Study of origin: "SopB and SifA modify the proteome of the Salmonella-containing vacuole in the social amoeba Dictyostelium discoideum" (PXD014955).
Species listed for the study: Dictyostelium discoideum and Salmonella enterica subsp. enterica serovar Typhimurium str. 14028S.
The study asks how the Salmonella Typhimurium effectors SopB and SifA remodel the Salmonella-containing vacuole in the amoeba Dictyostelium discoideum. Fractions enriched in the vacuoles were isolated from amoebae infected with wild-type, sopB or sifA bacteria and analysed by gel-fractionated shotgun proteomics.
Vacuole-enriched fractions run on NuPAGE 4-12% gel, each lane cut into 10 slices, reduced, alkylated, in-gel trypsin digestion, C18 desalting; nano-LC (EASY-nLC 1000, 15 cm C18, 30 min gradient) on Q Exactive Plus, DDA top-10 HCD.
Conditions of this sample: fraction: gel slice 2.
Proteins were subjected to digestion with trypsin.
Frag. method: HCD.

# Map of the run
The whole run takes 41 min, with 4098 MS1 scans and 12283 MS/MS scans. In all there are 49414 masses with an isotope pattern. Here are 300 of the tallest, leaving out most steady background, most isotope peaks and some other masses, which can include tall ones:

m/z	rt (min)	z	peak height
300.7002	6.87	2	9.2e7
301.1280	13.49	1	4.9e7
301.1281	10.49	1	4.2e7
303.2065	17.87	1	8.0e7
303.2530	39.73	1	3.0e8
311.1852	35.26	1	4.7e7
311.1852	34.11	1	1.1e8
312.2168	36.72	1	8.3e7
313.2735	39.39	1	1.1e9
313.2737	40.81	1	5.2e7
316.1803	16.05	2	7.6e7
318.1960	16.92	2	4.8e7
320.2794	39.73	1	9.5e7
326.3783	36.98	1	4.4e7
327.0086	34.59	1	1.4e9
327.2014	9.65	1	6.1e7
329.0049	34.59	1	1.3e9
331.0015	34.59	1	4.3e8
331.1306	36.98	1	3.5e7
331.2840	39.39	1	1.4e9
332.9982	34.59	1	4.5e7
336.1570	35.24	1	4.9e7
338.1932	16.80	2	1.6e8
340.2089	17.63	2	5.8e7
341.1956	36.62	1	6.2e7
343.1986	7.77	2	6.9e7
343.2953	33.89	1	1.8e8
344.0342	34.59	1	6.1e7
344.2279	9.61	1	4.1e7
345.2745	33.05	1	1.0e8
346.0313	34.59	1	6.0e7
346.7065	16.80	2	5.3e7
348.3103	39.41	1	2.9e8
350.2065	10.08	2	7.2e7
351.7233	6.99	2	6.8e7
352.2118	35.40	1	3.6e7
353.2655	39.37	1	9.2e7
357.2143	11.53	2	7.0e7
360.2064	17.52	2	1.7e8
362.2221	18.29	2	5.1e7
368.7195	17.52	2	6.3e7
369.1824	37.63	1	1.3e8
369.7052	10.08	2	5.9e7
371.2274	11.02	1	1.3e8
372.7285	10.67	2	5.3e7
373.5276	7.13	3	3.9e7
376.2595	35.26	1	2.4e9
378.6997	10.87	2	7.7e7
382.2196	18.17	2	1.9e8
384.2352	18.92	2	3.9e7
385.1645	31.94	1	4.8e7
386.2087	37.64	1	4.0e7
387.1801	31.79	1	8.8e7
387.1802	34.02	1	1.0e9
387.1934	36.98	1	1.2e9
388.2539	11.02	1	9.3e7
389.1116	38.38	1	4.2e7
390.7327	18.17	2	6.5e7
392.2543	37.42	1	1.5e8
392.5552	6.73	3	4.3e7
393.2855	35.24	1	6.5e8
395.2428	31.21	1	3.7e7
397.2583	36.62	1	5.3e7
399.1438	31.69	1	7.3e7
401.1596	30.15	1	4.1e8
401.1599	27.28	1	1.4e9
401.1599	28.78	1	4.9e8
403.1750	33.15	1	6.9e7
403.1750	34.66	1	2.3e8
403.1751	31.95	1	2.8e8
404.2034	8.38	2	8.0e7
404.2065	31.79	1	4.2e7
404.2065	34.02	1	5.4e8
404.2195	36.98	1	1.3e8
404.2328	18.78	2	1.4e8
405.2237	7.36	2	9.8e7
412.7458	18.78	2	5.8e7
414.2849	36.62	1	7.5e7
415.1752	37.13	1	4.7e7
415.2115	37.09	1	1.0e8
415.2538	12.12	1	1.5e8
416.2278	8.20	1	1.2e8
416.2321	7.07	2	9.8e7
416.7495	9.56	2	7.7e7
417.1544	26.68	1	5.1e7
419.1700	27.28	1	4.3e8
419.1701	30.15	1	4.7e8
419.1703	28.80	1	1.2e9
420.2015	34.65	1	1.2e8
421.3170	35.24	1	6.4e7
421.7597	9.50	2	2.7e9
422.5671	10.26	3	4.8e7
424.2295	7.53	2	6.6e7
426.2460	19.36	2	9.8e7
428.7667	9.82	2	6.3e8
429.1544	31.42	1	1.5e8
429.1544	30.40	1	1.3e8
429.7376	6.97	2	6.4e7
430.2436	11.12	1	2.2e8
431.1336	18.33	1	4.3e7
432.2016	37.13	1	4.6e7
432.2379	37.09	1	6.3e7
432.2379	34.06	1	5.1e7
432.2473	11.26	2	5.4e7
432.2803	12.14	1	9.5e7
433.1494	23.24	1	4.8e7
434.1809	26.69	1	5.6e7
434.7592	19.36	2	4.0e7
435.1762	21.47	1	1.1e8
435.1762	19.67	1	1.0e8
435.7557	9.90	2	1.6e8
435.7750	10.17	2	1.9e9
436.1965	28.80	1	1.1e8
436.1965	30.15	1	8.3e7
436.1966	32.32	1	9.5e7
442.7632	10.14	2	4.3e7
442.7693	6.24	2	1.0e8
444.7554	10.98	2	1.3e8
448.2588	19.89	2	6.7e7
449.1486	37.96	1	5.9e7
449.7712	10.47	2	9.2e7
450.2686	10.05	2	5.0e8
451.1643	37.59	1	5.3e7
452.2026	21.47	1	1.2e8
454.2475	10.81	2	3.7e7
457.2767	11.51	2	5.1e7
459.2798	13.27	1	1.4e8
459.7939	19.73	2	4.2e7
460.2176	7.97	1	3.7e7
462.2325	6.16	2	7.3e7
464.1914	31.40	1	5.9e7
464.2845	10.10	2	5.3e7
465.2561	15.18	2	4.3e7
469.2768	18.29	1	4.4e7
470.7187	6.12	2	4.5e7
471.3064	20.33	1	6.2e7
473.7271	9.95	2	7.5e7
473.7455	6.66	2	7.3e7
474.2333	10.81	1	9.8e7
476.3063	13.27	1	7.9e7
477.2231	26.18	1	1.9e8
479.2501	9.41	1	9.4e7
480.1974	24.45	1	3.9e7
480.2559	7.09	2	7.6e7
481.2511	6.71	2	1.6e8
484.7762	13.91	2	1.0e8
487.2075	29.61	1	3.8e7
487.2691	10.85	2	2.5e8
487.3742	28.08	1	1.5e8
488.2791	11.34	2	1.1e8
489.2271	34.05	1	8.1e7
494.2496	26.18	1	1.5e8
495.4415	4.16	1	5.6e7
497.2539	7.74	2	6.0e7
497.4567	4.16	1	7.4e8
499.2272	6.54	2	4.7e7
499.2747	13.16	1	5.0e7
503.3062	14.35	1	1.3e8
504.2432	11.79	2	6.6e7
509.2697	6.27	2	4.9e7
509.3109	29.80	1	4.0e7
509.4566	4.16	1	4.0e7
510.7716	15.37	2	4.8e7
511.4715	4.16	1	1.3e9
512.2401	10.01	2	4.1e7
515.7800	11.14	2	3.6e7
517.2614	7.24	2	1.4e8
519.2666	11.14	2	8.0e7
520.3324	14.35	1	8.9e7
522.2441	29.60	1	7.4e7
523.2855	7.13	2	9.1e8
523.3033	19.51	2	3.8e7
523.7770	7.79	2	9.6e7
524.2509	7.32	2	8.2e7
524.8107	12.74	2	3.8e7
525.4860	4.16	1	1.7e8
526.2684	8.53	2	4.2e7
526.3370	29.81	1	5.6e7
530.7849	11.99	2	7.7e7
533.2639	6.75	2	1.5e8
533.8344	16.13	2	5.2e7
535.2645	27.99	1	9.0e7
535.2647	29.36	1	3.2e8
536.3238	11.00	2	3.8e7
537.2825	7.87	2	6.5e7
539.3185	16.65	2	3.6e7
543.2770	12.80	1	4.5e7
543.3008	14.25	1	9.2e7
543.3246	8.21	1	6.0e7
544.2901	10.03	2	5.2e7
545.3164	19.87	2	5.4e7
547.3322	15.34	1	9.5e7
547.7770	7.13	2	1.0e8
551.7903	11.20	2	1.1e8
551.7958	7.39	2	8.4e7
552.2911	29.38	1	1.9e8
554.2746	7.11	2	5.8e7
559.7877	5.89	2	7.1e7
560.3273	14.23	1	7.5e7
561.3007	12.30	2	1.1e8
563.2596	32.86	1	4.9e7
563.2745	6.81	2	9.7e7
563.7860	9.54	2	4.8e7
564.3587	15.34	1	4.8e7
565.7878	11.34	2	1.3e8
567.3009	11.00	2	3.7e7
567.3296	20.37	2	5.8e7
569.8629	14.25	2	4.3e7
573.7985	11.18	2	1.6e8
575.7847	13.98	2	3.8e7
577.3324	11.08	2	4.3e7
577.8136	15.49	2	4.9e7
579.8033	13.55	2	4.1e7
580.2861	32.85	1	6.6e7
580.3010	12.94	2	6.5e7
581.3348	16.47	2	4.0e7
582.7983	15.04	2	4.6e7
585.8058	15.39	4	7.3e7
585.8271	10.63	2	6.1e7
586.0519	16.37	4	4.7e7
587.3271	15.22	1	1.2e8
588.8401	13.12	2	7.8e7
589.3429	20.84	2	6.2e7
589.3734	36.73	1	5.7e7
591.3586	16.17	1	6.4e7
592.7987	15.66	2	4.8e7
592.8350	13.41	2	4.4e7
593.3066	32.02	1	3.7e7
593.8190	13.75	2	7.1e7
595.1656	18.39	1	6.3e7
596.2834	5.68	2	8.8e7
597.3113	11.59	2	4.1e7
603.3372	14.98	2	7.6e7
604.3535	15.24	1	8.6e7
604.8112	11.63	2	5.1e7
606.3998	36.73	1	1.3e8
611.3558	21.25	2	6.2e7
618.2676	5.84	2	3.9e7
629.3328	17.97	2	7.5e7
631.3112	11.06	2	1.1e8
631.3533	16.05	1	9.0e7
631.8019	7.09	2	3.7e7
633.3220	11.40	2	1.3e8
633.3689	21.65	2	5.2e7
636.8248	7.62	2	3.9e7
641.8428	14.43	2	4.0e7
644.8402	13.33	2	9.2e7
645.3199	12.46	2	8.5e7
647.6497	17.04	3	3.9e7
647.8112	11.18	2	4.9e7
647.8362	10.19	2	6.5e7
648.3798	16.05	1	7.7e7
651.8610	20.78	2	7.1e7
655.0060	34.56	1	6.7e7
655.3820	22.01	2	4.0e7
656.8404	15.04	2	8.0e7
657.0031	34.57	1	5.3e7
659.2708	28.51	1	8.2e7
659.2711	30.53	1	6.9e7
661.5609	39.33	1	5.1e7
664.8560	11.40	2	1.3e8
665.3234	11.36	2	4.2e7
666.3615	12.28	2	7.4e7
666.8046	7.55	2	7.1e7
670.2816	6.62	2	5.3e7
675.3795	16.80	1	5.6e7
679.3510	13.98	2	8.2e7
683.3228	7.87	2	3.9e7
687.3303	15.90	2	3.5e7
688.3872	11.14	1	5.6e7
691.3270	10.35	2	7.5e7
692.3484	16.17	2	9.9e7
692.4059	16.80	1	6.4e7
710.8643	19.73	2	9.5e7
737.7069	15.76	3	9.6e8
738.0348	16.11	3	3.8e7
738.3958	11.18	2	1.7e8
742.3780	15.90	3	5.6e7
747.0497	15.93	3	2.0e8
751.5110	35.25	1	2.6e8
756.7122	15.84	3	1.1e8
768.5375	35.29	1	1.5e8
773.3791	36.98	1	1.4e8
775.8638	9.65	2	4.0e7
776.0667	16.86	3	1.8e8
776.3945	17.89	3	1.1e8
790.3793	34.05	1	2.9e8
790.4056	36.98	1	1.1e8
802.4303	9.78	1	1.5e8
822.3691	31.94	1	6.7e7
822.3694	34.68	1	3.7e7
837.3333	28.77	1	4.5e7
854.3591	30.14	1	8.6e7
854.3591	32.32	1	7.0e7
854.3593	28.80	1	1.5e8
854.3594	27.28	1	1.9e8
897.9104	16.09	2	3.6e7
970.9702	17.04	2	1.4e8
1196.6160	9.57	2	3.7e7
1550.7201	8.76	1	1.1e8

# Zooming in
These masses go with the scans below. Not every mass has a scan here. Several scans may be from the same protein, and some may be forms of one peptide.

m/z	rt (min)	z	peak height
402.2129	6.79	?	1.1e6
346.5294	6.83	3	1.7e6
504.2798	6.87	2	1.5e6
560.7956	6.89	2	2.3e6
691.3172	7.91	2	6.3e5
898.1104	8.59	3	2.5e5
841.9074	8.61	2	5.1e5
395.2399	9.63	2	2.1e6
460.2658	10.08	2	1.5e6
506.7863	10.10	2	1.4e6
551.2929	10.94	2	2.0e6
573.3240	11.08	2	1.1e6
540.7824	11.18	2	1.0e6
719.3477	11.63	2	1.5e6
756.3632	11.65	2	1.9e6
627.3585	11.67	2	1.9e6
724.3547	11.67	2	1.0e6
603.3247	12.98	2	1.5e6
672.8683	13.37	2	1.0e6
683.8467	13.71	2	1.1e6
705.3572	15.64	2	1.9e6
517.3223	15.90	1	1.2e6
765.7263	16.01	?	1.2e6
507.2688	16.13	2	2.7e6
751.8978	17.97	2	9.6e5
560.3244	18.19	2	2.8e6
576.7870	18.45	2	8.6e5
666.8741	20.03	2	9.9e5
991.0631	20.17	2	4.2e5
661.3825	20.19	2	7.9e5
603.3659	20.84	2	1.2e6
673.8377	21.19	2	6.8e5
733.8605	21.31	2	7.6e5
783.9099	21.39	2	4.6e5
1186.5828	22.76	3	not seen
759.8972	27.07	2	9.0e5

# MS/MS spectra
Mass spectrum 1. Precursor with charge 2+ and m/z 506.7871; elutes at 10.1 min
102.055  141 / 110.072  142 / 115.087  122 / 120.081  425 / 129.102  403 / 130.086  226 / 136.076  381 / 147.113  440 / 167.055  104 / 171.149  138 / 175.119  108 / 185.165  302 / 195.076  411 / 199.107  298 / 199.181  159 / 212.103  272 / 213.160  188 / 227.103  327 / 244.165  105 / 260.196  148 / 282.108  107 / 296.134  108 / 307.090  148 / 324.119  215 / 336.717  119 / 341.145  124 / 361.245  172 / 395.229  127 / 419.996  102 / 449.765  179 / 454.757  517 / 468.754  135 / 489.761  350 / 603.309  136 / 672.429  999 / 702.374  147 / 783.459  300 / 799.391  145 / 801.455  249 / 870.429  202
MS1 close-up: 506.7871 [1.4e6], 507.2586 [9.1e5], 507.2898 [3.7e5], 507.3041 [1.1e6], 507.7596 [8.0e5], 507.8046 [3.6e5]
Likeliest peptide: NPEPTLTIK (confident, 99%)
Protein: Uncharacterized protein (DDB_G0288947, Q54I73)
Annotated peaks: y6 at 672.429, y1 at 147.113, b2-17 at 195.076, y1-18 at 129.102, y7-18 at 783.459, b2 at 212.103, y1-17 at 130.086, b3-17 at 324.119, y8(2+) at 449.765, y3 at 361.245, y2 at 260.196, imm E at 102.055, b3 at 341.145, y6(2+) at 336.717

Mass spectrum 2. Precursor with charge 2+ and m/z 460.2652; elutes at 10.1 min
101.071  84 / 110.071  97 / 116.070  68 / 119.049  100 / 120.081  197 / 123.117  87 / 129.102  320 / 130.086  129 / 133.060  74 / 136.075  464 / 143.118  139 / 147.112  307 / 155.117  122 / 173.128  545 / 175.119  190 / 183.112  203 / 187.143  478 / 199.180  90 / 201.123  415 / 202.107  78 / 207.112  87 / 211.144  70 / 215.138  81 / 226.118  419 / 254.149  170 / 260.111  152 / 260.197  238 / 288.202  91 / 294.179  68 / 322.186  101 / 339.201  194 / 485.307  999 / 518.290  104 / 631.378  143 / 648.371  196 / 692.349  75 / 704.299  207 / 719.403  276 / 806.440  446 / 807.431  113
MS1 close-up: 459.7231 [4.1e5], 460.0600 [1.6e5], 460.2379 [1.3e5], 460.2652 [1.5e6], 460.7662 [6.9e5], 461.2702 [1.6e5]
Likeliest peptide: LSAYPQLK (confident, 99%)
Protein: Enhancer of mRNA-decapping protein 4 C-terminal domain-containing protein (DDB_G0288241, Q54J96)
Annotated peaks: y4 at 485.307, a2 at 173.128, imm Y at 136.075, y7 at 806.440, internal-PQ at 226.118, b2 at 201.123, y1-18 at 129.102, y1 at 147.112, y6 at 719.403, y2 at 260.197, b2-18 at 183.112, y5 at 648.371, internal-PQL at 339.201, b3-18 at 254.149, y1-17 at 130.086, imm Q at 101.071

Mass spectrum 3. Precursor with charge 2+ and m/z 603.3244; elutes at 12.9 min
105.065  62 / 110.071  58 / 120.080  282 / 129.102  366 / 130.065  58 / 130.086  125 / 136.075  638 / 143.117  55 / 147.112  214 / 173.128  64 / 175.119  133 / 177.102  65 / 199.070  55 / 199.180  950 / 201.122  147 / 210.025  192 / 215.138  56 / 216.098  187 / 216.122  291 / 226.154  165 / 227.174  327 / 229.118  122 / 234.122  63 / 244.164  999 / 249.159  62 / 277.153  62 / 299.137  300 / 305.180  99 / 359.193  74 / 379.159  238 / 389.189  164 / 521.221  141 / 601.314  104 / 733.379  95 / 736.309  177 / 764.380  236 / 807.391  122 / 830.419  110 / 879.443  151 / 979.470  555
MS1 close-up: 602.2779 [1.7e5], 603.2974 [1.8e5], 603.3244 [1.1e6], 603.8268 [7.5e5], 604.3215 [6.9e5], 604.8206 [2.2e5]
Likeliest peptide: LLSQYLEDPK (confident, 99%)
Protein: Uncharacterized protein (DDB_G0288947, Q54I73)
Annotated peaks: y2 at 244.164, a2 at 199.180, imm Y at 136.075, y8 at 979.470, y1-18 at 129.102, b2 at 227.174, internal-SQY at 379.159, y6 at 764.380, y1 at 147.112, internal-SQ at 216.098, y2-18 at 226.154, internal-LS at 201.122, internal-YLED at 521.221, y1-17 at 130.086, b7-17 at 830.419, y5 at 601.314, y3 at 359.193, internal-LS-28 at 173.128, internal-YL at 277.153, internal-YL-28 at 249.159

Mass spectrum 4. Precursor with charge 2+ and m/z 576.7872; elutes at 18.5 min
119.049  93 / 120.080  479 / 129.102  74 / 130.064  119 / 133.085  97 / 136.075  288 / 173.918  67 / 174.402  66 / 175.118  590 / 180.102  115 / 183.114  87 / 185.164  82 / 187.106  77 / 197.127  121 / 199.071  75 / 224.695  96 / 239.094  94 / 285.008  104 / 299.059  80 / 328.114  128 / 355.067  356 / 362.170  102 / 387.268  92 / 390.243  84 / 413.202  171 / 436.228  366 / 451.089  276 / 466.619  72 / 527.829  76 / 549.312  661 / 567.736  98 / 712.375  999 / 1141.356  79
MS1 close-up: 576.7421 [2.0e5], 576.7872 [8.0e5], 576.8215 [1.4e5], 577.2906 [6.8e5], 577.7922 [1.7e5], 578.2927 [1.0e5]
Likeliest peptide: (pyro)-QSEIYLFNR (confident, 99%)
Protein: Enhancer of mRNA-decapping protein 4 C-terminal domain-containing protein (DDB_G0288241, Q54J96)
Annotated peaks: y5 at 712.375, y4 at 549.312, y1 at 175.118, imm F at 120.080, y3 at 436.228, imm Y at 136.075, b3 at 328.114, b2 at 199.071

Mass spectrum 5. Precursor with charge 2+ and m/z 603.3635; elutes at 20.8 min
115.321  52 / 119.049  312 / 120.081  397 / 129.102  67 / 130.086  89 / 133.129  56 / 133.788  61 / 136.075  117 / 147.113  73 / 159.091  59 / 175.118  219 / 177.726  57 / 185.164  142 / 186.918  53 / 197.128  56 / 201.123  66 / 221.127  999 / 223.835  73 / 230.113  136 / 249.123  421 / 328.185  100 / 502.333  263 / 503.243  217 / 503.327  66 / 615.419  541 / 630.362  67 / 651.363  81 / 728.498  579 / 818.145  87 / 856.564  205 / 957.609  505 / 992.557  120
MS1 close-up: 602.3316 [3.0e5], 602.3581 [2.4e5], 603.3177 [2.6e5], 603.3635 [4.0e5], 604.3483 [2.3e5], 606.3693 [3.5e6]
Likeliest peptide: TFTQILTLLR (confident, 99%)
Protein: Uncharacterized protein (DDB_G0288947, Q54I73)
Annotated peaks: a2 at 221.127, y6 at 728.498, y5 at 615.419, y8 at 957.609, b2 at 249.123, imm F at 120.081, y4 at 502.333, y1 at 175.118, y7 at 856.564, internal-TQ at 230.113

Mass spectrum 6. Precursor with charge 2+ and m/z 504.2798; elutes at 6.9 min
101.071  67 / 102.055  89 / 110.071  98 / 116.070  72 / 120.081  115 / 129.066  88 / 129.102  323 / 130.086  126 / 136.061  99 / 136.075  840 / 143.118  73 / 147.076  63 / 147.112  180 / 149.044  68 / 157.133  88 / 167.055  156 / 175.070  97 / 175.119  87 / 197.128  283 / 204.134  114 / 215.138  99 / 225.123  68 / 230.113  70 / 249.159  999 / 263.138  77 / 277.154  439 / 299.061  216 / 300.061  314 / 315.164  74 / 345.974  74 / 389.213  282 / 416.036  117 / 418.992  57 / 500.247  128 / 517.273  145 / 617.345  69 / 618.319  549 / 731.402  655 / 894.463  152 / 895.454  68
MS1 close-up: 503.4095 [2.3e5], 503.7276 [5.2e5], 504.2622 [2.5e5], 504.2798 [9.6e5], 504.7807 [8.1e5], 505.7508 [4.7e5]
Likeliest peptide: LYITQGQGK (confident, 99%)
Protein: AP-2 complex subunit mu (apm2, P54672)
Annotated peaks: a2 at 249.159, imm Y at 136.075, y7 at 731.402, y6 at 618.319, b2 at 277.154, y1-18 at 129.102, internal-IT-18 at 197.128, y4 at 389.213, y1 at 147.112, y8 at 894.463, y5 at 517.273, y5-17 at 500.247, y1-17 at 130.086, y2 at 204.134, internal-IT at 215.138, y3-17 at 315.164, internal-TQ at 230.113, imm Q at 101.071

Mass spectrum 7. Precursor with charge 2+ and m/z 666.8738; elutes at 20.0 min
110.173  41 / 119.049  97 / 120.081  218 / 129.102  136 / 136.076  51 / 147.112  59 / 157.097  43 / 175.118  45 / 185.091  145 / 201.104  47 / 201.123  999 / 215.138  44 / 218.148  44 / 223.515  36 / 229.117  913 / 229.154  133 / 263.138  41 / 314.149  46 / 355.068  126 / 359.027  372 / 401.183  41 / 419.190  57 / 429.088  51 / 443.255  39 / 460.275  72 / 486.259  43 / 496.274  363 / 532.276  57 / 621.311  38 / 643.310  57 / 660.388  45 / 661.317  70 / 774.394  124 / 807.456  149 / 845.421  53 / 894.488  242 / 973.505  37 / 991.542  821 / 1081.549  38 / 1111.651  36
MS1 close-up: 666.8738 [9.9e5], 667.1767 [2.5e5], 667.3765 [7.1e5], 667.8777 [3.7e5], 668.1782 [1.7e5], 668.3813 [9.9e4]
Likeliest peptide: DIIPSFSIEIAK (confident, 99%)
Protein: Uncharacterized protein (DDB_G0288947, Q54I73)
Annotated peaks: a2 at 201.123, b2 at 229.117, y9 at 991.542, y9(2+) at 496.274, y8 at 894.488, imm F at 120.081, y7 at 807.456, internal-PS at 185.091, y1-18 at 129.102, y4 at 460.275, internal-PSFSIE at 661.317, y1 at 147.112, internal-PSFSI at 532.276, internal-PSFS at 419.190, y6 at 660.388, y2 at 218.148, internal-PS-28 at 157.097

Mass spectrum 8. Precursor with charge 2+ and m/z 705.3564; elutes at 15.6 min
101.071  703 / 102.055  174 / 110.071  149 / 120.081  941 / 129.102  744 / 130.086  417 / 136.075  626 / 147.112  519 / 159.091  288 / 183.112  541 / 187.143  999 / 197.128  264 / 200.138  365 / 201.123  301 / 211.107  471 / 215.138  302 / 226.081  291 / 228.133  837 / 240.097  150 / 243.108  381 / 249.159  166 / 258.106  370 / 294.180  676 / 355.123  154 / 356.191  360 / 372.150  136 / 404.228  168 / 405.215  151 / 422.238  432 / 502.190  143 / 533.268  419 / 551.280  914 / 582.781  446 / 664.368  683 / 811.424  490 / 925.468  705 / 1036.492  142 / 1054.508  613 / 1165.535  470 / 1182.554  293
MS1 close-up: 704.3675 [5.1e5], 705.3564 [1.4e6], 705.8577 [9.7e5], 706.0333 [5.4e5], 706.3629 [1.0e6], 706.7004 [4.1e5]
Likeliest peptide: LNQENFIEQFK (confident, 99%)
Protein: Uncharacterized protein (DDB_G0288947, Q54I73)
Annotated peaks: imm F at 120.081, y4 at 551.280, b2 at 228.133, y1-18 at 129.102, y7 at 925.468, imm Q at 101.071, y5 at 664.368, y2 at 294.180, y8 at 1054.508, y1 at 147.112, y6 at 811.424, b2-17 at 211.107, y9-17 at 1165.535, y9-18(2+) at 582.781, y3 at 422.238, y4-18 at 533.268, y1-17 at 130.086, internal-NQ at 243.108, internal-QE at 258.106, a2 at 200.138, b3 at 356.191, imm E at 102.055, y3-18 at 404.228, y3-17 at 405.215, internal-QE-18 at 240.097, y8-18 at 1036.492, internal-NQE at 372.150

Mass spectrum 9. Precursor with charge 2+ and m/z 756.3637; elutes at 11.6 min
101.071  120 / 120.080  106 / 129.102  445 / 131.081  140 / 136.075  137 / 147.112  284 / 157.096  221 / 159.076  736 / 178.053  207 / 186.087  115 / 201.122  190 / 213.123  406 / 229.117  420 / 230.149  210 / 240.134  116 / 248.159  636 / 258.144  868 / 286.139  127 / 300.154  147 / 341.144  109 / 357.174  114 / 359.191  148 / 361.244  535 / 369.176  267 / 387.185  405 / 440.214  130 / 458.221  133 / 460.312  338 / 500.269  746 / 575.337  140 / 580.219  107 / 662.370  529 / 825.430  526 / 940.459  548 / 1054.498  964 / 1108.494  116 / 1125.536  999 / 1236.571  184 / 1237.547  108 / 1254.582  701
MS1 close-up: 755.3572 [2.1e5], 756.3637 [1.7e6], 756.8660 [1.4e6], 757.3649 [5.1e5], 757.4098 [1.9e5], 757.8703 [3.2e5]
Likeliest peptide: TGVEANDYSDVITK (confident, 99%)
Protein: Emp24/gp25L/p24 family protein (empD, Q769F6)
Annotated peaks: y10 at 1125.536, y9 at 1054.498, b3 at 258.144, b2 at 159.076, y11 at 1254.582, y2 at 248.159, y8 at 940.459, y3 at 361.244, y6 at 662.370, y7 at 825.430, y1-18 at 129.102, internal-VE at 229.117, b4 at 387.185, y4 at 460.312, y1 at 147.112, b4-18 at 369.176, internal-GV at 157.096, a3 at 230.149, internal-VE-28 at 201.122, y11-18 at 1236.571, a4 at 359.191, internal-VEA at 300.154, y5 at 575.337, a2 at 131.081, imm Y at 136.075, b5 at 458.221, b5-18 at 440.214, internal-GVE at 286.139, b3-18 at 240.134, internal-AN at 186.087, internal-GVEA at 357.174, y11-17 at 1237.547

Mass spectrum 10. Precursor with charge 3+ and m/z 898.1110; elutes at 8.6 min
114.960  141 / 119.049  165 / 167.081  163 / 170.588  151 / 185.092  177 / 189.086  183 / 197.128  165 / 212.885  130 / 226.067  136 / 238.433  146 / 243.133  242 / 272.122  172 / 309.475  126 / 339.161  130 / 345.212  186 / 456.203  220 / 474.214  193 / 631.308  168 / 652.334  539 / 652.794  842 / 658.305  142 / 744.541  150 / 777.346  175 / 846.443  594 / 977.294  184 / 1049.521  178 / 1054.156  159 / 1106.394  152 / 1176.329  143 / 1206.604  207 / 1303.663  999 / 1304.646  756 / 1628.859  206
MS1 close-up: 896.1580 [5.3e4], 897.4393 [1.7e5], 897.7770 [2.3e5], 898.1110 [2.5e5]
Likeliest peptide: STTTTTTTTSTTTTPSATTPTTTTPTK at M+2 (tentative, 60%)
Protein: Enhancer of mRNA-decapping protein 4 C-terminal domain-containing protein (DDB_G0288241, Q54J96), if the peptide is right
Annotated peaks: y13 at 1303.663, y8 at 846.443, y13(2+) at 652.334, y12 at 1206.604, b5-18 at 474.214, y3 at 345.212, b2 at 189.086, y21(2+) at 1049.521, b8-18 at 777.346, b3-18 at 272.122

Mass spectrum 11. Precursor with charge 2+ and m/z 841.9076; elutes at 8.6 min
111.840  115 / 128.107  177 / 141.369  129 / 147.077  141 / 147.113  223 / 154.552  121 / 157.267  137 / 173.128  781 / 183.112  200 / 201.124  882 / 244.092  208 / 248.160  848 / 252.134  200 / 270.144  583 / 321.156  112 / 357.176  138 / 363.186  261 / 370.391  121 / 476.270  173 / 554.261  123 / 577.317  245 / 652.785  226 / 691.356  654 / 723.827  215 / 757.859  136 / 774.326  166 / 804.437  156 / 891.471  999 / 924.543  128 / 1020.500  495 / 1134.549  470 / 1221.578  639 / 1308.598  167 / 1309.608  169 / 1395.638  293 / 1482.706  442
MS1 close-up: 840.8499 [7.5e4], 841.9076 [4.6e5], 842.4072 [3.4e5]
Likeliest peptide: VTSSSSNESLNTLDTK (confident, 99%)
Protein: Enhancer of mRNA-decapping protein 4 C-terminal domain-containing protein (DDB_G0288241, Q54J96)
Annotated peaks: y8 at 891.471, b2 at 201.124, y2 at 248.160, a2 at 173.128, y6 at 691.356, y11 at 1221.578, b3-18 at 270.144, y10 at 1134.549, y14 at 1482.706, y13 at 1395.638, y3 at 363.186, y5 at 577.317, y1 at 147.113, internal-NE at 244.092, b2-18 at 183.112, y4 at 476.270, b8-18 at 774.326, y7 at 804.437, b4-18 at 357.176

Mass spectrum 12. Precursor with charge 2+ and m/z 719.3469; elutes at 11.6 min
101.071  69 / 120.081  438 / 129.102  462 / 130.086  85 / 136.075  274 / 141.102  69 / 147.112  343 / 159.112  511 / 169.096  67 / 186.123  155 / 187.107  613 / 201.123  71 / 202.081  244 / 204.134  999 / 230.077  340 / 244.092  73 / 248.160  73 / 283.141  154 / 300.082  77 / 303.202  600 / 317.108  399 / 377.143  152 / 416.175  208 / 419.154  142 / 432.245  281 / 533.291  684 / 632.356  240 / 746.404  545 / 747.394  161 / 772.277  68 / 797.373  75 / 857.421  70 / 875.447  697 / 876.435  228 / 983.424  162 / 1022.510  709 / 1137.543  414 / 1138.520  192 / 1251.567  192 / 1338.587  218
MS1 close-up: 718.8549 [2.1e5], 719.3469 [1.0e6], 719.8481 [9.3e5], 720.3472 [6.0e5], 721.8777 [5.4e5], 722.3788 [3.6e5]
Likeliest peptide: VSNDFENVTEVGK (confident, 99%)
Protein: Uncharacterized protein (DDB_G0288947, Q54I73)
Annotated peaks: y2 at 204.134, y9 at 1022.510, y8 at 875.447, y5 at 533.291, b2 at 187.107, y3 at 303.202, y7 at 746.404, a2 at 159.112, y1-18 at 129.102, imm F at 120.081, y10 at 1137.543, internal-SND at 317.108, y1 at 147.112, internal-ND at 230.077, y4 at 432.245, internal-SN at 202.081, y6 at 632.356, b4 at 416.175, y11 at 1251.567, y2-18 at 186.123, b3-18 at 283.141, internal-NDF at 377.143, y1-17 at 130.086, internal-EN at 244.092, internal-VT at 201.123, y8-18 at 857.421, b2-18 at 169.096

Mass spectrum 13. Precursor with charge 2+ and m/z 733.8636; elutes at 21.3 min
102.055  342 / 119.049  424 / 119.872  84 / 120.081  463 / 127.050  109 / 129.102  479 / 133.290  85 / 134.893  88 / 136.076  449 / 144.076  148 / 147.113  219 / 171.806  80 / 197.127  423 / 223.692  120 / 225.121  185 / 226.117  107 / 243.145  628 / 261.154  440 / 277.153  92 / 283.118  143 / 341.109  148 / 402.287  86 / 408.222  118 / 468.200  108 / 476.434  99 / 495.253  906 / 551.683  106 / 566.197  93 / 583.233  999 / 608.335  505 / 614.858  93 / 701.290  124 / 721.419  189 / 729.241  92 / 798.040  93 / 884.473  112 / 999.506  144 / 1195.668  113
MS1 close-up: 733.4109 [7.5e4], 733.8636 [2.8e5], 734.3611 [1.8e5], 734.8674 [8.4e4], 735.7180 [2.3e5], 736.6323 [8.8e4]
Likeliest peptide: (pyro)-QLENDYLLSFNK (confident, 99%)
Protein: Uncharacterized protein (DDB_G0288947, Q54I73)
Annotated peaks: b5 at 583.233, y4 at 495.253, y2-18 at 243.145, y5 at 608.335, y1-18 at 129.102, imm F at 120.081, imm Y at 136.076, y2 at 261.154, a2 at 197.127, imm E at 102.055, y1 at 147.113, y6 at 721.419, b2 at 225.121, y8 at 999.506, y3 at 408.222, y7 at 884.473, b4 at 468.200, internal-YL at 277.153

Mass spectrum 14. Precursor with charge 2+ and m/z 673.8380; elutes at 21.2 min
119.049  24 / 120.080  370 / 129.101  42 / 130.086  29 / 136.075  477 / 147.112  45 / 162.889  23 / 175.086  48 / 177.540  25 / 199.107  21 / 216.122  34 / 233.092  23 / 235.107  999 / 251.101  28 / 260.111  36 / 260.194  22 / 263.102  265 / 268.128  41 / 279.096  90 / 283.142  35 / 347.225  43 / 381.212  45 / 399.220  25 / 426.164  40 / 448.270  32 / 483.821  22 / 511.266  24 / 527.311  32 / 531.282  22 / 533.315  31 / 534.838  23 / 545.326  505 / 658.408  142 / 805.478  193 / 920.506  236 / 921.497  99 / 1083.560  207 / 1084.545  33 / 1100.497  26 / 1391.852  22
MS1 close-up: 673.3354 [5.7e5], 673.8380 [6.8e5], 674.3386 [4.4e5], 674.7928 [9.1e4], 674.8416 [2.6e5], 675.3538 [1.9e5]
Likeliest peptide: DFYDFLPTSIK at M+1 (confident, 99%)
Protein: Uncharacterized protein (DDB_G0288947, Q54I73)
Annotated peaks: a2 at 235.107, y5 at 545.326, imm Y at 136.075, imm F at 120.080, b2 at 263.102, y8 at 920.506, y9 at 1083.560, y7 at 805.478, y6 at 658.408, internal-YD at 279.096, y1 at 147.112, y3 at 347.225, y1-18 at 129.101, b3 at 426.164, y4 at 448.270, y5-18 at 527.311, y1-17 at 130.086, internal-YD-28 at 251.101, internal-LPTS at 399.220, y2 at 260.194, internal-PT at 199.107

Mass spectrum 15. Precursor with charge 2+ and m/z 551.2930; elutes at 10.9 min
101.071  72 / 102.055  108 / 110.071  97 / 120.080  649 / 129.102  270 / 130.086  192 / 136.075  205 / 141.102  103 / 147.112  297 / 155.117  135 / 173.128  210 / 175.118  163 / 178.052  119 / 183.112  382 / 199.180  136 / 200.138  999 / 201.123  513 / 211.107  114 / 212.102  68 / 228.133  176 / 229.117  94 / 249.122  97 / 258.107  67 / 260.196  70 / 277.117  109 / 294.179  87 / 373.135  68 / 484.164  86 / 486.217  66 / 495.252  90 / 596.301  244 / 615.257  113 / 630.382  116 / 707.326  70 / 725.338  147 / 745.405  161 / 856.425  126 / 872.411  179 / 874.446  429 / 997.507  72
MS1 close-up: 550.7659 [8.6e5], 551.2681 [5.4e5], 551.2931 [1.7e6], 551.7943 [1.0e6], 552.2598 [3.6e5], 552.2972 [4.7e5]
Likeliest peptide: NIEDEQLIK (confident, 99%)
Protein: Uncharacterized protein (DDB_G0288947, Q54I73)
Annotated peaks: a2 at 200.138, y7 at 874.446, y1 at 147.112, y1-18 at 129.102, y1-17 at 130.086, b2 at 228.133, y6 at 745.405, y5 at 630.382, b2-17 at 211.107, imm E at 102.055, imm Q at 101.071, y2 at 260.196, internal-DEQ at 373.135, internal-DEQL at 486.217
Probably mixed in: EVFETSNFK [z=2] - b2 at 229.117, y2 at 294.179, y4 at 495.252, y5 at 596.301, y6 at 725.338, y7 at 872.411

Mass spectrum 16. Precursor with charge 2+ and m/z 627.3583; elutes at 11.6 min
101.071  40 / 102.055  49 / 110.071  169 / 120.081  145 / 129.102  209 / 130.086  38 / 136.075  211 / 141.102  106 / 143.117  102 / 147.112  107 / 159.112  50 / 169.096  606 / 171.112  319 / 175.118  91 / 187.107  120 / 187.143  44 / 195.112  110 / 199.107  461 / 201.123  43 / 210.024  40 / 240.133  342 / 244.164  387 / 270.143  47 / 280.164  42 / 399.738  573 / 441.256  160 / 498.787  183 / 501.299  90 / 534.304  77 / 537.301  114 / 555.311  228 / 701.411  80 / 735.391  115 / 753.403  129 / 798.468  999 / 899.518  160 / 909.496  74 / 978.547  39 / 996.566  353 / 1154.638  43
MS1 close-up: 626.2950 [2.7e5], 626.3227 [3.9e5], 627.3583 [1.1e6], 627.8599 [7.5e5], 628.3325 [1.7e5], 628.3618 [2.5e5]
Likeliest peptide: VSAPTPSLTGVPK (confident, 99%)
Protein: Uncharacterized protein (DDB_G0288947, Q54I73)
Annotated peaks: y8 at 798.468, b2-18 at 169.096, y8(2+) at 399.738, internal-PT at 199.107, y2 at 244.164, y10 at 996.566, b3-18 at 240.133, internal-PT-28 at 171.112, internal-PSLTGV at 555.311, y1-18 at 129.102, y10(2+) at 498.787, y9 at 899.518, y9-18(2+) at 441.256, b8 at 753.403, b2 at 187.107, b8-18 at 735.391, y1 at 147.112, y5 at 501.299, y7 at 701.411, y11(2+) at 534.304, a2 at 159.112, internal-APT at 270.143, internal-SL at 201.123, y12 at 1154.638, y10-18 at 978.547, y1-17 at 130.086

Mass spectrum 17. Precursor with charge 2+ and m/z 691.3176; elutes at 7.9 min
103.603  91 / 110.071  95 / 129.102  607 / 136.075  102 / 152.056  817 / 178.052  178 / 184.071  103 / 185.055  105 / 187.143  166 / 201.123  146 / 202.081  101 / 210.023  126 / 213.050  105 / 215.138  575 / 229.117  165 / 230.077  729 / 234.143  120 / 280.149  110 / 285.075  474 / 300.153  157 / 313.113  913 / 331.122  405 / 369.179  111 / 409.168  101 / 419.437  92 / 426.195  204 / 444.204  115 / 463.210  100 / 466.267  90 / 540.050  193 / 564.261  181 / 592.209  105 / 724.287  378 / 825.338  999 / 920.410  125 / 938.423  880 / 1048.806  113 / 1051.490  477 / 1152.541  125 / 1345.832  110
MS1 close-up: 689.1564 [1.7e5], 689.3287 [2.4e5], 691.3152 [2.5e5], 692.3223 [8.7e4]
Likeliest peptide: NDTLLTC(cam)TNDSK (confident, 99%)
Protein: Enhancer of mRNA-decapping protein 4 C-terminal domain-containing protein (DDB_G0288241, Q54J96)
Annotated peaks: y7 at 825.338, b3-18 at 313.113, y8 at 938.423, b2 at 230.077, y1-18 at 129.102, internal-TL at 215.138, y9 at 1051.490, b3 at 331.122, y6 at 724.287, b4-18 at 426.195, y5 at 564.261, internal-TL-28 at 187.143, y8-18 at 920.410, y10 at 1152.541, y2 at 234.143, b4 at 444.204, b2-17 at 213.050, a2 at 202.081, y4 at 463.210

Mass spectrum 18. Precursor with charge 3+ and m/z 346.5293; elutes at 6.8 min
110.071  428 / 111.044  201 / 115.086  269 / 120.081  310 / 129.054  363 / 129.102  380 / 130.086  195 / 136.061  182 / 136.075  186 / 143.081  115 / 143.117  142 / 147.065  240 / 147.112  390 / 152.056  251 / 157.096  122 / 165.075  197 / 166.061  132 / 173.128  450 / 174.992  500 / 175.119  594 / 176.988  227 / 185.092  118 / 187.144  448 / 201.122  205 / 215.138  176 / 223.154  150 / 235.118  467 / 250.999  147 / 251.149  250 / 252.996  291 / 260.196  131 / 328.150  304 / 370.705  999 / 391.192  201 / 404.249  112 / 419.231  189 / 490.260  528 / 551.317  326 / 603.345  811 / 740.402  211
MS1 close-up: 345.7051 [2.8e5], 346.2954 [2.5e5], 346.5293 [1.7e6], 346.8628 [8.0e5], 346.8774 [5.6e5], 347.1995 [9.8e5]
Likeliest peptide: LSPHLVTDR (confident, 99%)
Protein: Uncharacterized protein (DDB_G0288947, Q54I73)
Annotated peaks: y6(2+) at 370.705, y5 at 603.345, y1 at 175.119, y4 at 490.260, a2 at 173.128, imm H at 110.071, y6 at 740.402, b2 at 201.122, y3 at 391.192, y7(2+) at 419.231

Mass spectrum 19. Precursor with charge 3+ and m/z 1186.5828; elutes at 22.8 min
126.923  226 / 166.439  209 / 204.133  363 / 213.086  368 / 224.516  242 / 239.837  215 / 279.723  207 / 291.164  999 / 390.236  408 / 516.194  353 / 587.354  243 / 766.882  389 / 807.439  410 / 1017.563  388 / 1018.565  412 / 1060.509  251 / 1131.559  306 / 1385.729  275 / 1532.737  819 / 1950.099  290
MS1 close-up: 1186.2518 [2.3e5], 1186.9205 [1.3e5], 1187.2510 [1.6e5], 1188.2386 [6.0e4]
Likeliest peptide: SFTPSSPPPLSLPEPDLSSSPTSDDPIFGNVVSGK at M+2 (tentative, 60%)
Protein: Enhancer of mRNA-decapping protein 4 C-terminal domain-containing protein (DDB_G0288241, Q54J96), if the peptide is right
Annotated peaks: y3 at 291.164, y15 at 1532.737, y10 13C at 1018.565, y8 at 807.439, y4 at 390.236, y15(2+) at 766.882, y10 at 1017.563, internal-PD at 213.086, y2 at 204.133, internal-PTSDD at 516.194

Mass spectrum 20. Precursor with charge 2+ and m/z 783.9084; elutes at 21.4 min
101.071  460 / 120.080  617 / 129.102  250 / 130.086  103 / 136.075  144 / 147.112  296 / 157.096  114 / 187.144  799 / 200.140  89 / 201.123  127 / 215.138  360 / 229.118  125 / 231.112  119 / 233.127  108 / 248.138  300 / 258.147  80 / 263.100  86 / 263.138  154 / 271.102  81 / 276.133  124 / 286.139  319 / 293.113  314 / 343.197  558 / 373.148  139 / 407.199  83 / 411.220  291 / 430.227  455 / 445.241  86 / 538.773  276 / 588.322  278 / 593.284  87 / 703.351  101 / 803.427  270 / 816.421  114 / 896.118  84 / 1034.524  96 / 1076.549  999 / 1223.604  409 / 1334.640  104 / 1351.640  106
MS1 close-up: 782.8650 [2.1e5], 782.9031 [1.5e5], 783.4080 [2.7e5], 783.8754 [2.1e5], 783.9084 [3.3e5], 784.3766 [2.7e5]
Likeliest peptide: TIQFPYLDQWVR at M+1 (confident, 99%)
Protein: Uncharacterized protein (DDB_G0288947, Q54I73)
Annotated peaks: y8 at 1076.549, a2 at 187.144, imm F at 120.080, b3 at 343.197, imm Q at 101.071, y9 at 1223.604, b2 at 215.138, internal-QF-28 at 248.138, y4 at 588.322, y8(2+) at 538.773, imm Y at 136.075, internal-LD-28 at 201.123, internal-LD at 229.118, internal-QF at 276.133, y6 at 816.421, y10-17 at 1334.640, y5 at 703.351

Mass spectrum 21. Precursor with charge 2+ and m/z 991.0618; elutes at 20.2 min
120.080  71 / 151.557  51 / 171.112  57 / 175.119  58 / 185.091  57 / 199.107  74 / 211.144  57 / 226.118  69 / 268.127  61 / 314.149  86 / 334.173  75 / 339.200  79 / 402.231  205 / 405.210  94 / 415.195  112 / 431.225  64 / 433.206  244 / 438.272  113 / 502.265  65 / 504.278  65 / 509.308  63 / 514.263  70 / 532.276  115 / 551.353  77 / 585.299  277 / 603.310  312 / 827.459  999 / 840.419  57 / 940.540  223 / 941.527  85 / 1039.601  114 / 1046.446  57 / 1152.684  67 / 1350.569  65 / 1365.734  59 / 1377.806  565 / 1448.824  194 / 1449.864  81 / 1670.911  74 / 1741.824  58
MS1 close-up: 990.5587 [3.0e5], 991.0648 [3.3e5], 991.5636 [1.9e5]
Likeliest peptide: TPSFVAPQLVIPLTNPASK at M+1 (confident, 99%)
Protein: Enhancer of mRNA-decapping protein 4 C-terminal domain-containing protein (DDB_G0288241, Q54J96)
Annotated peaks: y8 at 827.459, y13 at 1377.806, b6 at 603.310, b6-18 at 585.299, b4 at 433.206, y9 at 940.540, y4 at 402.231, y14 at 1448.824, b5 at 532.276, y10 at 1039.601, internal-PQLV at 438.272, b4-18 at 415.195, a4 at 405.210, internal-PQL at 339.200, internal-PQLVI at 551.353, internal-SFV at 334.173, b2 at 199.107, imm F at 120.080, b5-18 at 514.263, internal-PQ at 226.118, y11 at 1152.684, a5 at 504.278, internal-PSFVA at 502.265, internal-PSFV at 431.225, b3-18 at 268.127, a2 at 171.112, internal-IP at 211.144, internal-PS at 185.091

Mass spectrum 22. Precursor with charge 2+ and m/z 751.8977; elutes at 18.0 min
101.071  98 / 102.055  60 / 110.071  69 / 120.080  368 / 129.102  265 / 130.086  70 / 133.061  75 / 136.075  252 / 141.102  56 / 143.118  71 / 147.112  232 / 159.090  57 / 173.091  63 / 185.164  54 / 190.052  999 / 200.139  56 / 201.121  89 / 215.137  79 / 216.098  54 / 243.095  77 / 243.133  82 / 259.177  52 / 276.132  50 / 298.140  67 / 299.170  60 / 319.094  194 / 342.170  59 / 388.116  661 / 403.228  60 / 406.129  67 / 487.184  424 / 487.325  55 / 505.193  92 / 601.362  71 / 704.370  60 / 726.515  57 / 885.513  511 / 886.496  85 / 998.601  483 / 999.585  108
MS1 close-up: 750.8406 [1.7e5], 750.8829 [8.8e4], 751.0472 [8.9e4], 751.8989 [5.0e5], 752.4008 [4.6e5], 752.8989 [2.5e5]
Likeliest peptide: (ac)-M(ox)ESVIGQVNQVIK (confident, 99%)
Protein: Mannose-P-dolichol utilization defect 1 protein homolog (mpdu1, B0G0Z6)
Annotated peaks: b1 at 190.052, b3-18 at 388.116, y8 at 885.513, y9 at 998.601, b4-18 at 487.184, y1-18 at 129.102, y1 at 147.112, b2 at 319.094, imm Q at 101.071, b4 at 505.193, y5 at 601.362, y1-17 at 130.086, b3 at 406.129, internal-IGQ at 299.170, imm E at 102.055, y4 at 487.325

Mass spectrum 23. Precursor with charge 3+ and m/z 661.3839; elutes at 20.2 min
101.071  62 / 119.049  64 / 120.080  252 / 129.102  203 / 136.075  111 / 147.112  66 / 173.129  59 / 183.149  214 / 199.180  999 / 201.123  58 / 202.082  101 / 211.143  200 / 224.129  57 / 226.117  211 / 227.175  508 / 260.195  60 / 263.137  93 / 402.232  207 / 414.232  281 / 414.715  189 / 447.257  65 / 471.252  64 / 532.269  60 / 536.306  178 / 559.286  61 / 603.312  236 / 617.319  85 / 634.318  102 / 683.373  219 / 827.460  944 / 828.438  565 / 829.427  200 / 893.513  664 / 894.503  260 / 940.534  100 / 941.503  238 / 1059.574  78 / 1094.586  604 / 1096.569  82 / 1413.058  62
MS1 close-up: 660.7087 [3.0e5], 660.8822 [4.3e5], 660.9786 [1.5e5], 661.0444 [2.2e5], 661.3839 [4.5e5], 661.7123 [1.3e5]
Likeliest peptide: TPSFVAPQLVIPLTNPASK at M+2 (fairly confident, 90%)
Protein: Enhancer of mRNA-decapping protein 4 C-terminal domain-containing protein (DDB_G0288241, Q54J96)
Annotated peaks: y8 at 827.460, b8 at 828.438, y8(2+) at 414.232, imm F at 120.080, b9 at 941.503, b6 at 603.312, y4 at 402.232, y1-18 at 129.102, y9 at 940.534, y6 at 617.319, y1 at 147.112, imm Q at 101.071, b5 at 532.269

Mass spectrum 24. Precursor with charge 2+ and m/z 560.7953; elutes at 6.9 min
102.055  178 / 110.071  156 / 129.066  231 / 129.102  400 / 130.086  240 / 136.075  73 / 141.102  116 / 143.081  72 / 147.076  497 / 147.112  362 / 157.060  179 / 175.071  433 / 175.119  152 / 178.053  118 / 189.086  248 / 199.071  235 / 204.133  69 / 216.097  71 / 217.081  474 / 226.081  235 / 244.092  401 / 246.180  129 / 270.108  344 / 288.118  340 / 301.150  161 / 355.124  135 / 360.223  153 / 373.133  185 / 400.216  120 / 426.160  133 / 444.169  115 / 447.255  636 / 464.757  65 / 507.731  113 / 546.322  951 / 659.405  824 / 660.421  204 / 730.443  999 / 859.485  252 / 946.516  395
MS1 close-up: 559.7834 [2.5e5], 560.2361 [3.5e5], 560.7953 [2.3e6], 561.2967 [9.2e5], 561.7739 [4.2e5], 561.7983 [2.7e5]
Likeliest peptide: SSSEAIVSNVK (confident, 99%)
Protein: Enhancer of mRNA-decapping protein 4 C-terminal domain-containing protein (DDB_G0288241, Q54J96)
Annotated peaks: y7 at 730.443, y5 at 546.322, y6 at 659.405, y4 at 447.255, a2 at 147.076, internal-SE at 217.081, b2 at 175.071, b3-18 at 244.092, y1-18 at 129.102, y9 at 946.516, y1 at 147.112, internal-SEA-18 at 270.108, internal-SEA at 288.118, y8 at 859.485, internal-SE-28 at 189.086, y1-17 at 130.086, internal-SE-18 at 199.071, b4-18 at 373.133, b2-18 at 157.060, imm E at 102.055, internal-VSN at 301.150, y3 at 360.223, y2 at 246.180, internal-VSNV at 400.216, b5-18 at 444.169, y9-18(2+) at 464.757

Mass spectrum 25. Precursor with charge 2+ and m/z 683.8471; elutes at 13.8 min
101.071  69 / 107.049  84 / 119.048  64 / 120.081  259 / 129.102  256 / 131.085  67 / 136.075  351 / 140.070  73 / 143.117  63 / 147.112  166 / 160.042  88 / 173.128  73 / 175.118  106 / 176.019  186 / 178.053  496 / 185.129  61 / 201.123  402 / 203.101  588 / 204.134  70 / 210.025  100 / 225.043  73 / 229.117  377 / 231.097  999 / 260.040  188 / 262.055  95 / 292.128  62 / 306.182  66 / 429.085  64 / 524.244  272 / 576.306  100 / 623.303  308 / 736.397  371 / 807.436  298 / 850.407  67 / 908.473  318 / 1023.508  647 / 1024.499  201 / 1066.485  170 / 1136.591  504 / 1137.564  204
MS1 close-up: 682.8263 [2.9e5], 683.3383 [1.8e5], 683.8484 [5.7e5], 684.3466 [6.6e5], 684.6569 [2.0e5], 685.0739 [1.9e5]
Likeliest peptide: TEIDTALVYGER (confident, 99%)
Protein: Uncharacterized protein (DDB_G0288947, Q54I73)
Annotated peaks: b2 at 231.097, y9 at 1023.508, a2 at 203.101, y10 at 1136.591, internal-ID-28 at 201.123, internal-ID at 229.117, y6 at 736.397, imm Y at 136.075, y8 at 908.473, y7 at 807.436, y4 at 524.244, y1 at 175.118, internal-AL at 185.129

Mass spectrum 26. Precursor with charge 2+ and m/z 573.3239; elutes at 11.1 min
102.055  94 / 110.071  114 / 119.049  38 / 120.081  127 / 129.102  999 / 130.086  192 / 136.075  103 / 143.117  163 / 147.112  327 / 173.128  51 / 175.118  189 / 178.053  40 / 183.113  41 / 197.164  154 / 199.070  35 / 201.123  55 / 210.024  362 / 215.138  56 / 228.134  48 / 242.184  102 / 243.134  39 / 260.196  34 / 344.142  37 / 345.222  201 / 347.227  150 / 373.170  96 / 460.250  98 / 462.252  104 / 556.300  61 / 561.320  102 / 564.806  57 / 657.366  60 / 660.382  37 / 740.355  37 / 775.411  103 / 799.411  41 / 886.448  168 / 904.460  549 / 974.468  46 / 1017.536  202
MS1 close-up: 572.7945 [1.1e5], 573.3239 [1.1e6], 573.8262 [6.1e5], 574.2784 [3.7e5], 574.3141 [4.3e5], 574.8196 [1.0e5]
Likeliest peptide: KIEDVVDSIK (confident, 99%)
Protein: Emp24/gp25L/p24 family protein (empD, Q769F6)
Annotated peaks: y1-18 at 129.102, y8 at 904.460, y1 at 147.112, y9 at 1017.536, y1-17 at 130.086, b8 at 886.448, y3 at 347.227, y4 at 462.252, y7 at 775.411, y5 at 561.320, b2 at 242.184, imm E at 102.055, precursor-17(2+) at 564.806, b7 at 799.411, internal-EDV at 344.142, y6 at 660.382, y2 at 260.196

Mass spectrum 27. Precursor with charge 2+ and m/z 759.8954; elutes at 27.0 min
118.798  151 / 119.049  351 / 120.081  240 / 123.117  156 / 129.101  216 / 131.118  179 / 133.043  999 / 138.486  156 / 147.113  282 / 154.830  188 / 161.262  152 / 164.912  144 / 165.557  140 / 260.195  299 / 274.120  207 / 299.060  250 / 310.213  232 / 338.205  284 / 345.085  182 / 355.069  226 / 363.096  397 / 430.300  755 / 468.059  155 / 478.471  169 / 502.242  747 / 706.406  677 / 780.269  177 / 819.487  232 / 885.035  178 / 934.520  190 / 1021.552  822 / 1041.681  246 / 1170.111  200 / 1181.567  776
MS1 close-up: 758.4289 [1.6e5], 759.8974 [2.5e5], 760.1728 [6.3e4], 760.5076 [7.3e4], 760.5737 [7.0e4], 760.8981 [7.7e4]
Likeliest peptide: (pyro)-QLIC(cam)SDIFEGLLK (confident, 99%)
Protein: Enhancer of mRNA-decapping protein 4 C-terminal domain-containing protein (DDB_G0288241, Q54J96)
Annotated peaks: imm C(cam) at 133.043, y9 at 1021.552, y10 at 1181.567, y4 at 430.300, y6 at 706.406, internal-C(cam)SD at 363.096, y2 at 260.195, b3 at 338.205, y1 at 147.113, imm F at 120.081, y7 at 819.487, a3 at 310.213, y1-18 at 129.101, internal-IC(cam) at 274.120, y8 at 934.520, internal-C(cam)SD-18 at 345.085

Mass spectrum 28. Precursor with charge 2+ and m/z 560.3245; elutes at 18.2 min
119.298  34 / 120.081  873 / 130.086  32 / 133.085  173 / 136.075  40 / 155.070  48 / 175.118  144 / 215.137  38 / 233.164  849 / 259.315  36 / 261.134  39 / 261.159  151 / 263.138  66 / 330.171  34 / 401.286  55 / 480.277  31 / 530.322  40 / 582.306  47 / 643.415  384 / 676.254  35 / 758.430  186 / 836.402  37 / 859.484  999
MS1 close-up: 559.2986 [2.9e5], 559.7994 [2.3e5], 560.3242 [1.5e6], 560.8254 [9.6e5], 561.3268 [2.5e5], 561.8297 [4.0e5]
Likeliest peptide: FITDLEILR (confident, 99%)
Protein: Uncharacterized protein (DDB_G0288947, Q54I73)
Annotated peaks: y7 at 859.484, imm F at 120.081, a2 at 233.164, y5 at 643.415, b2 at 261.159, y1 at 175.118, y3 at 401.286, y4 at 530.322, internal-IT at 215.137

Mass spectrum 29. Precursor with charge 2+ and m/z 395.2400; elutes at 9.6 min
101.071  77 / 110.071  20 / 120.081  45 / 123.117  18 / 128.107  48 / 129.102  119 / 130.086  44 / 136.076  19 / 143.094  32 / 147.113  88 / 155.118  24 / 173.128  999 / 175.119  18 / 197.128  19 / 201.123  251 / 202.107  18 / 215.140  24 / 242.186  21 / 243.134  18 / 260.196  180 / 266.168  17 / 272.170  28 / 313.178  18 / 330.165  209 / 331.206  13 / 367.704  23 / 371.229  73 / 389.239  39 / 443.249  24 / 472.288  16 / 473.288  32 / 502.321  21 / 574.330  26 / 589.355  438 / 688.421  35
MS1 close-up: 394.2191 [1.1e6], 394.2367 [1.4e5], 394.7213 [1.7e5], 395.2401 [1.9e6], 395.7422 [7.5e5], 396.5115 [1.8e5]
Likeliest peptide: TVSLEIK (confident, 98%)
Protein: Emp24/gp25L/p24 family protein (empD, Q769F6)
Annotated peaks: a2 at 173.128, y5 at 589.355, b2 at 201.123, internal-SLE at 330.165, y2 at 260.196, y1-18 at 129.102, y1 at 147.113, y3-18 at 371.229, y1-17 at 130.086, y3 at 389.239, y6 at 688.421, internal-LE-28 at 215.140, internal-SLEI at 443.249, y2-18 at 242.186, y4 at 502.321, internal-LE at 243.134

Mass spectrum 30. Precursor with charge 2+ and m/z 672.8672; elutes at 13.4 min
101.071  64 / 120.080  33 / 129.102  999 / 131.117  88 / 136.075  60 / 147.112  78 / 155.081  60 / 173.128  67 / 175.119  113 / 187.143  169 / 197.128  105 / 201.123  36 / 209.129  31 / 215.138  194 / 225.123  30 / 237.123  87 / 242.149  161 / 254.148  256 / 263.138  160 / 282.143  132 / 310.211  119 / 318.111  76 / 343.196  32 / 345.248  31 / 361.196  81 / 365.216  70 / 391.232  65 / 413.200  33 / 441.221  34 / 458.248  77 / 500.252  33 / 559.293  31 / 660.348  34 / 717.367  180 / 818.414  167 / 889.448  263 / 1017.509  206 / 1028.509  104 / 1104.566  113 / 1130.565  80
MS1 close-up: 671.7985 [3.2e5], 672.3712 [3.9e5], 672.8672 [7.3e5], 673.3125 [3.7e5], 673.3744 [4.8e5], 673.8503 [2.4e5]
Likeliest peptide: ITIQATGTTPWR (confident, 99%)
Protein: AP-2 complex subunit mu (apm2, P54672)
Annotated peaks: y8 at 889.448, y9 at 1017.509, b2 at 215.138, y6 at 717.367, a2 at 187.143, y7 at 818.414, b3-18 at 310.211, y1 at 175.119, b2-18 at 197.128, y2 at 361.196, y3 at 458.248, imm Q at 101.071, y5 at 660.348, y3-17 at 441.221, y9-18(2+) at 500.252, internal-TIQ at 343.196, y4 at 559.293

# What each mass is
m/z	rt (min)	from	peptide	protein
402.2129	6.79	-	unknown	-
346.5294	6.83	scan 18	LSPHLVTDR	Uncharacterized protein (Q54I73)
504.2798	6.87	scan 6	LYITQGQGK	apm2
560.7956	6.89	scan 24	SSSEAIVSNVK	Enhancer of mRNA-decapping protein 4 C-terminal domain-containing protein (Q54J96)
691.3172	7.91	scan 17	NDTLLTC(cam)TNDSK	Enhancer of mRNA-decapping protein 4 C-terminal domain-containing protein (Q54J96)
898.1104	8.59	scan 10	STTTTTTTTSTTTTPSATTPTTTTPTK at M+2 (uncertain)	Enhancer of mRNA-decapping protein 4 C-terminal domain-containing protein (Q54J96), if the peptide is right
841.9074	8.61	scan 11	VTSSSSNESLNTLDTK	Enhancer of mRNA-decapping protein 4 C-terminal domain-containing protein (Q54J96)
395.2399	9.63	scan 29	TVSLEIK	empD
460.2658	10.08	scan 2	LSAYPQLK	Enhancer of mRNA-decapping protein 4 C-terminal domain-containing protein (Q54J96)
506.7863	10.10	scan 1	NPEPTLTIK	Uncharacterized protein (Q54I73)
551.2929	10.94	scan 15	NIEDEQLIK	Uncharacterized protein (Q54I73)
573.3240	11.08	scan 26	KIEDVVDSIK	empD
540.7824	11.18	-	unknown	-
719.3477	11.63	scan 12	VSNDFENVTEVGK	Uncharacterized protein (Q54I73)
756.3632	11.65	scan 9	TGVEANDYSDVITK	empD
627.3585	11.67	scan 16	VSAPTPSLTGVPK	Uncharacterized protein (Q54I73)
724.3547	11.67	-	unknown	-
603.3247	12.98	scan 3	LLSQYLEDPK	Uncharacterized protein (Q54I73)
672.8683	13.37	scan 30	ITIQATGTTPWR	apm2
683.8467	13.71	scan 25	TEIDTALVYGER	Uncharacterized protein (Q54I73)
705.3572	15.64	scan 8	LNQENFIEQFK	Uncharacterized protein (Q54I73)
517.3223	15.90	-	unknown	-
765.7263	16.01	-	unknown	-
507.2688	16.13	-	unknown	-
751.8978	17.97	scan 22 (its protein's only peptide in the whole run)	(ac)-M(ox)ESVIGQVNQVIK	mpdu1 (rests on one peptide)
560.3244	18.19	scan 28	FITDLEILR	Uncharacterized protein (Q54I73)
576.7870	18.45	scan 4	(pyro)-QSEIYLFNR	Enhancer of mRNA-decapping protein 4 C-terminal domain-containing protein (Q54J96)
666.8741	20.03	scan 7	DIIPSFSIEIAK	Uncharacterized protein (Q54I73)
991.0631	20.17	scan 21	TPSFVAPQLVIPLTNPASK at M+1	Enhancer of mRNA-decapping protein 4 C-terminal domain-containing protein (Q54J96)
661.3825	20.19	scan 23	TPSFVAPQLVIPLTNPASK at M+2	Enhancer of mRNA-decapping protein 4 C-terminal domain-containing protein (Q54J96)
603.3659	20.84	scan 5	TFTQILTLLR	Uncharacterized protein (Q54I73)
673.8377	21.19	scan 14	DFYDFLPTSIK at M+1	Uncharacterized protein (Q54I73)
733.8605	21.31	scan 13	(pyro)-QLENDYLLSFNK	Uncharacterized protein (Q54I73)
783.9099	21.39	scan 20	TIQFPYLDQWVR at M+1	Uncharacterized protein (Q54I73)
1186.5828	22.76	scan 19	SFTPSSPPPLSLPEPDLSSSPTSDDPIFGNVVSGK at M+2 (uncertain)	Enhancer of mRNA-decapping protein 4 C-terminal domain-containing protein (Q54J96), if the peptide is right
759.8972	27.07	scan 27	(pyro)-QLIC(cam)SDIFEGLLK	Enhancer of mRNA-decapping protein 4 C-terminal domain-containing protein (Q54J96)

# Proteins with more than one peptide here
- Scans 1, 3, 5, 7, 8, 12, 13, 14, 15, 16, 18, 20, 25 and 28: 14 peptides of Uncharacterized protein (DDB_G0288947, Q54I73). These scans cover residues 43-51, 107-117, 177-188, 196-207, 276-284, 463-474, 478-486, 715-723, 826-837, 879-922 and 1410-1422 of its 1471 residues.
- Scans 2, 4, 11, 17, 21, 23, 24 and 27: 7 peptides of Enhancer of mRNA-decapping protein 4 C-terminal domain-containing protein (DDB_G0288241, Q54J96). These scans cover residues 284-295, 401-409, 804-819, 865-883, 1122-1145 and 1350-1357 of its 1476 residues. Scans 10 and 19 may belong here too.
- Scans 6 and 30: 2 peptides of AP-2 complex subunit mu (apm2, P54672). These scans cover residues 130-138 and 153-164 of its 439 residues.
- Scans 9, 26 and 29: 3 peptides of Emp24/gp25L/p24 family protein (empD, Q769F6). These scans cover residues 124-144 and 156-165 of its 221 residues.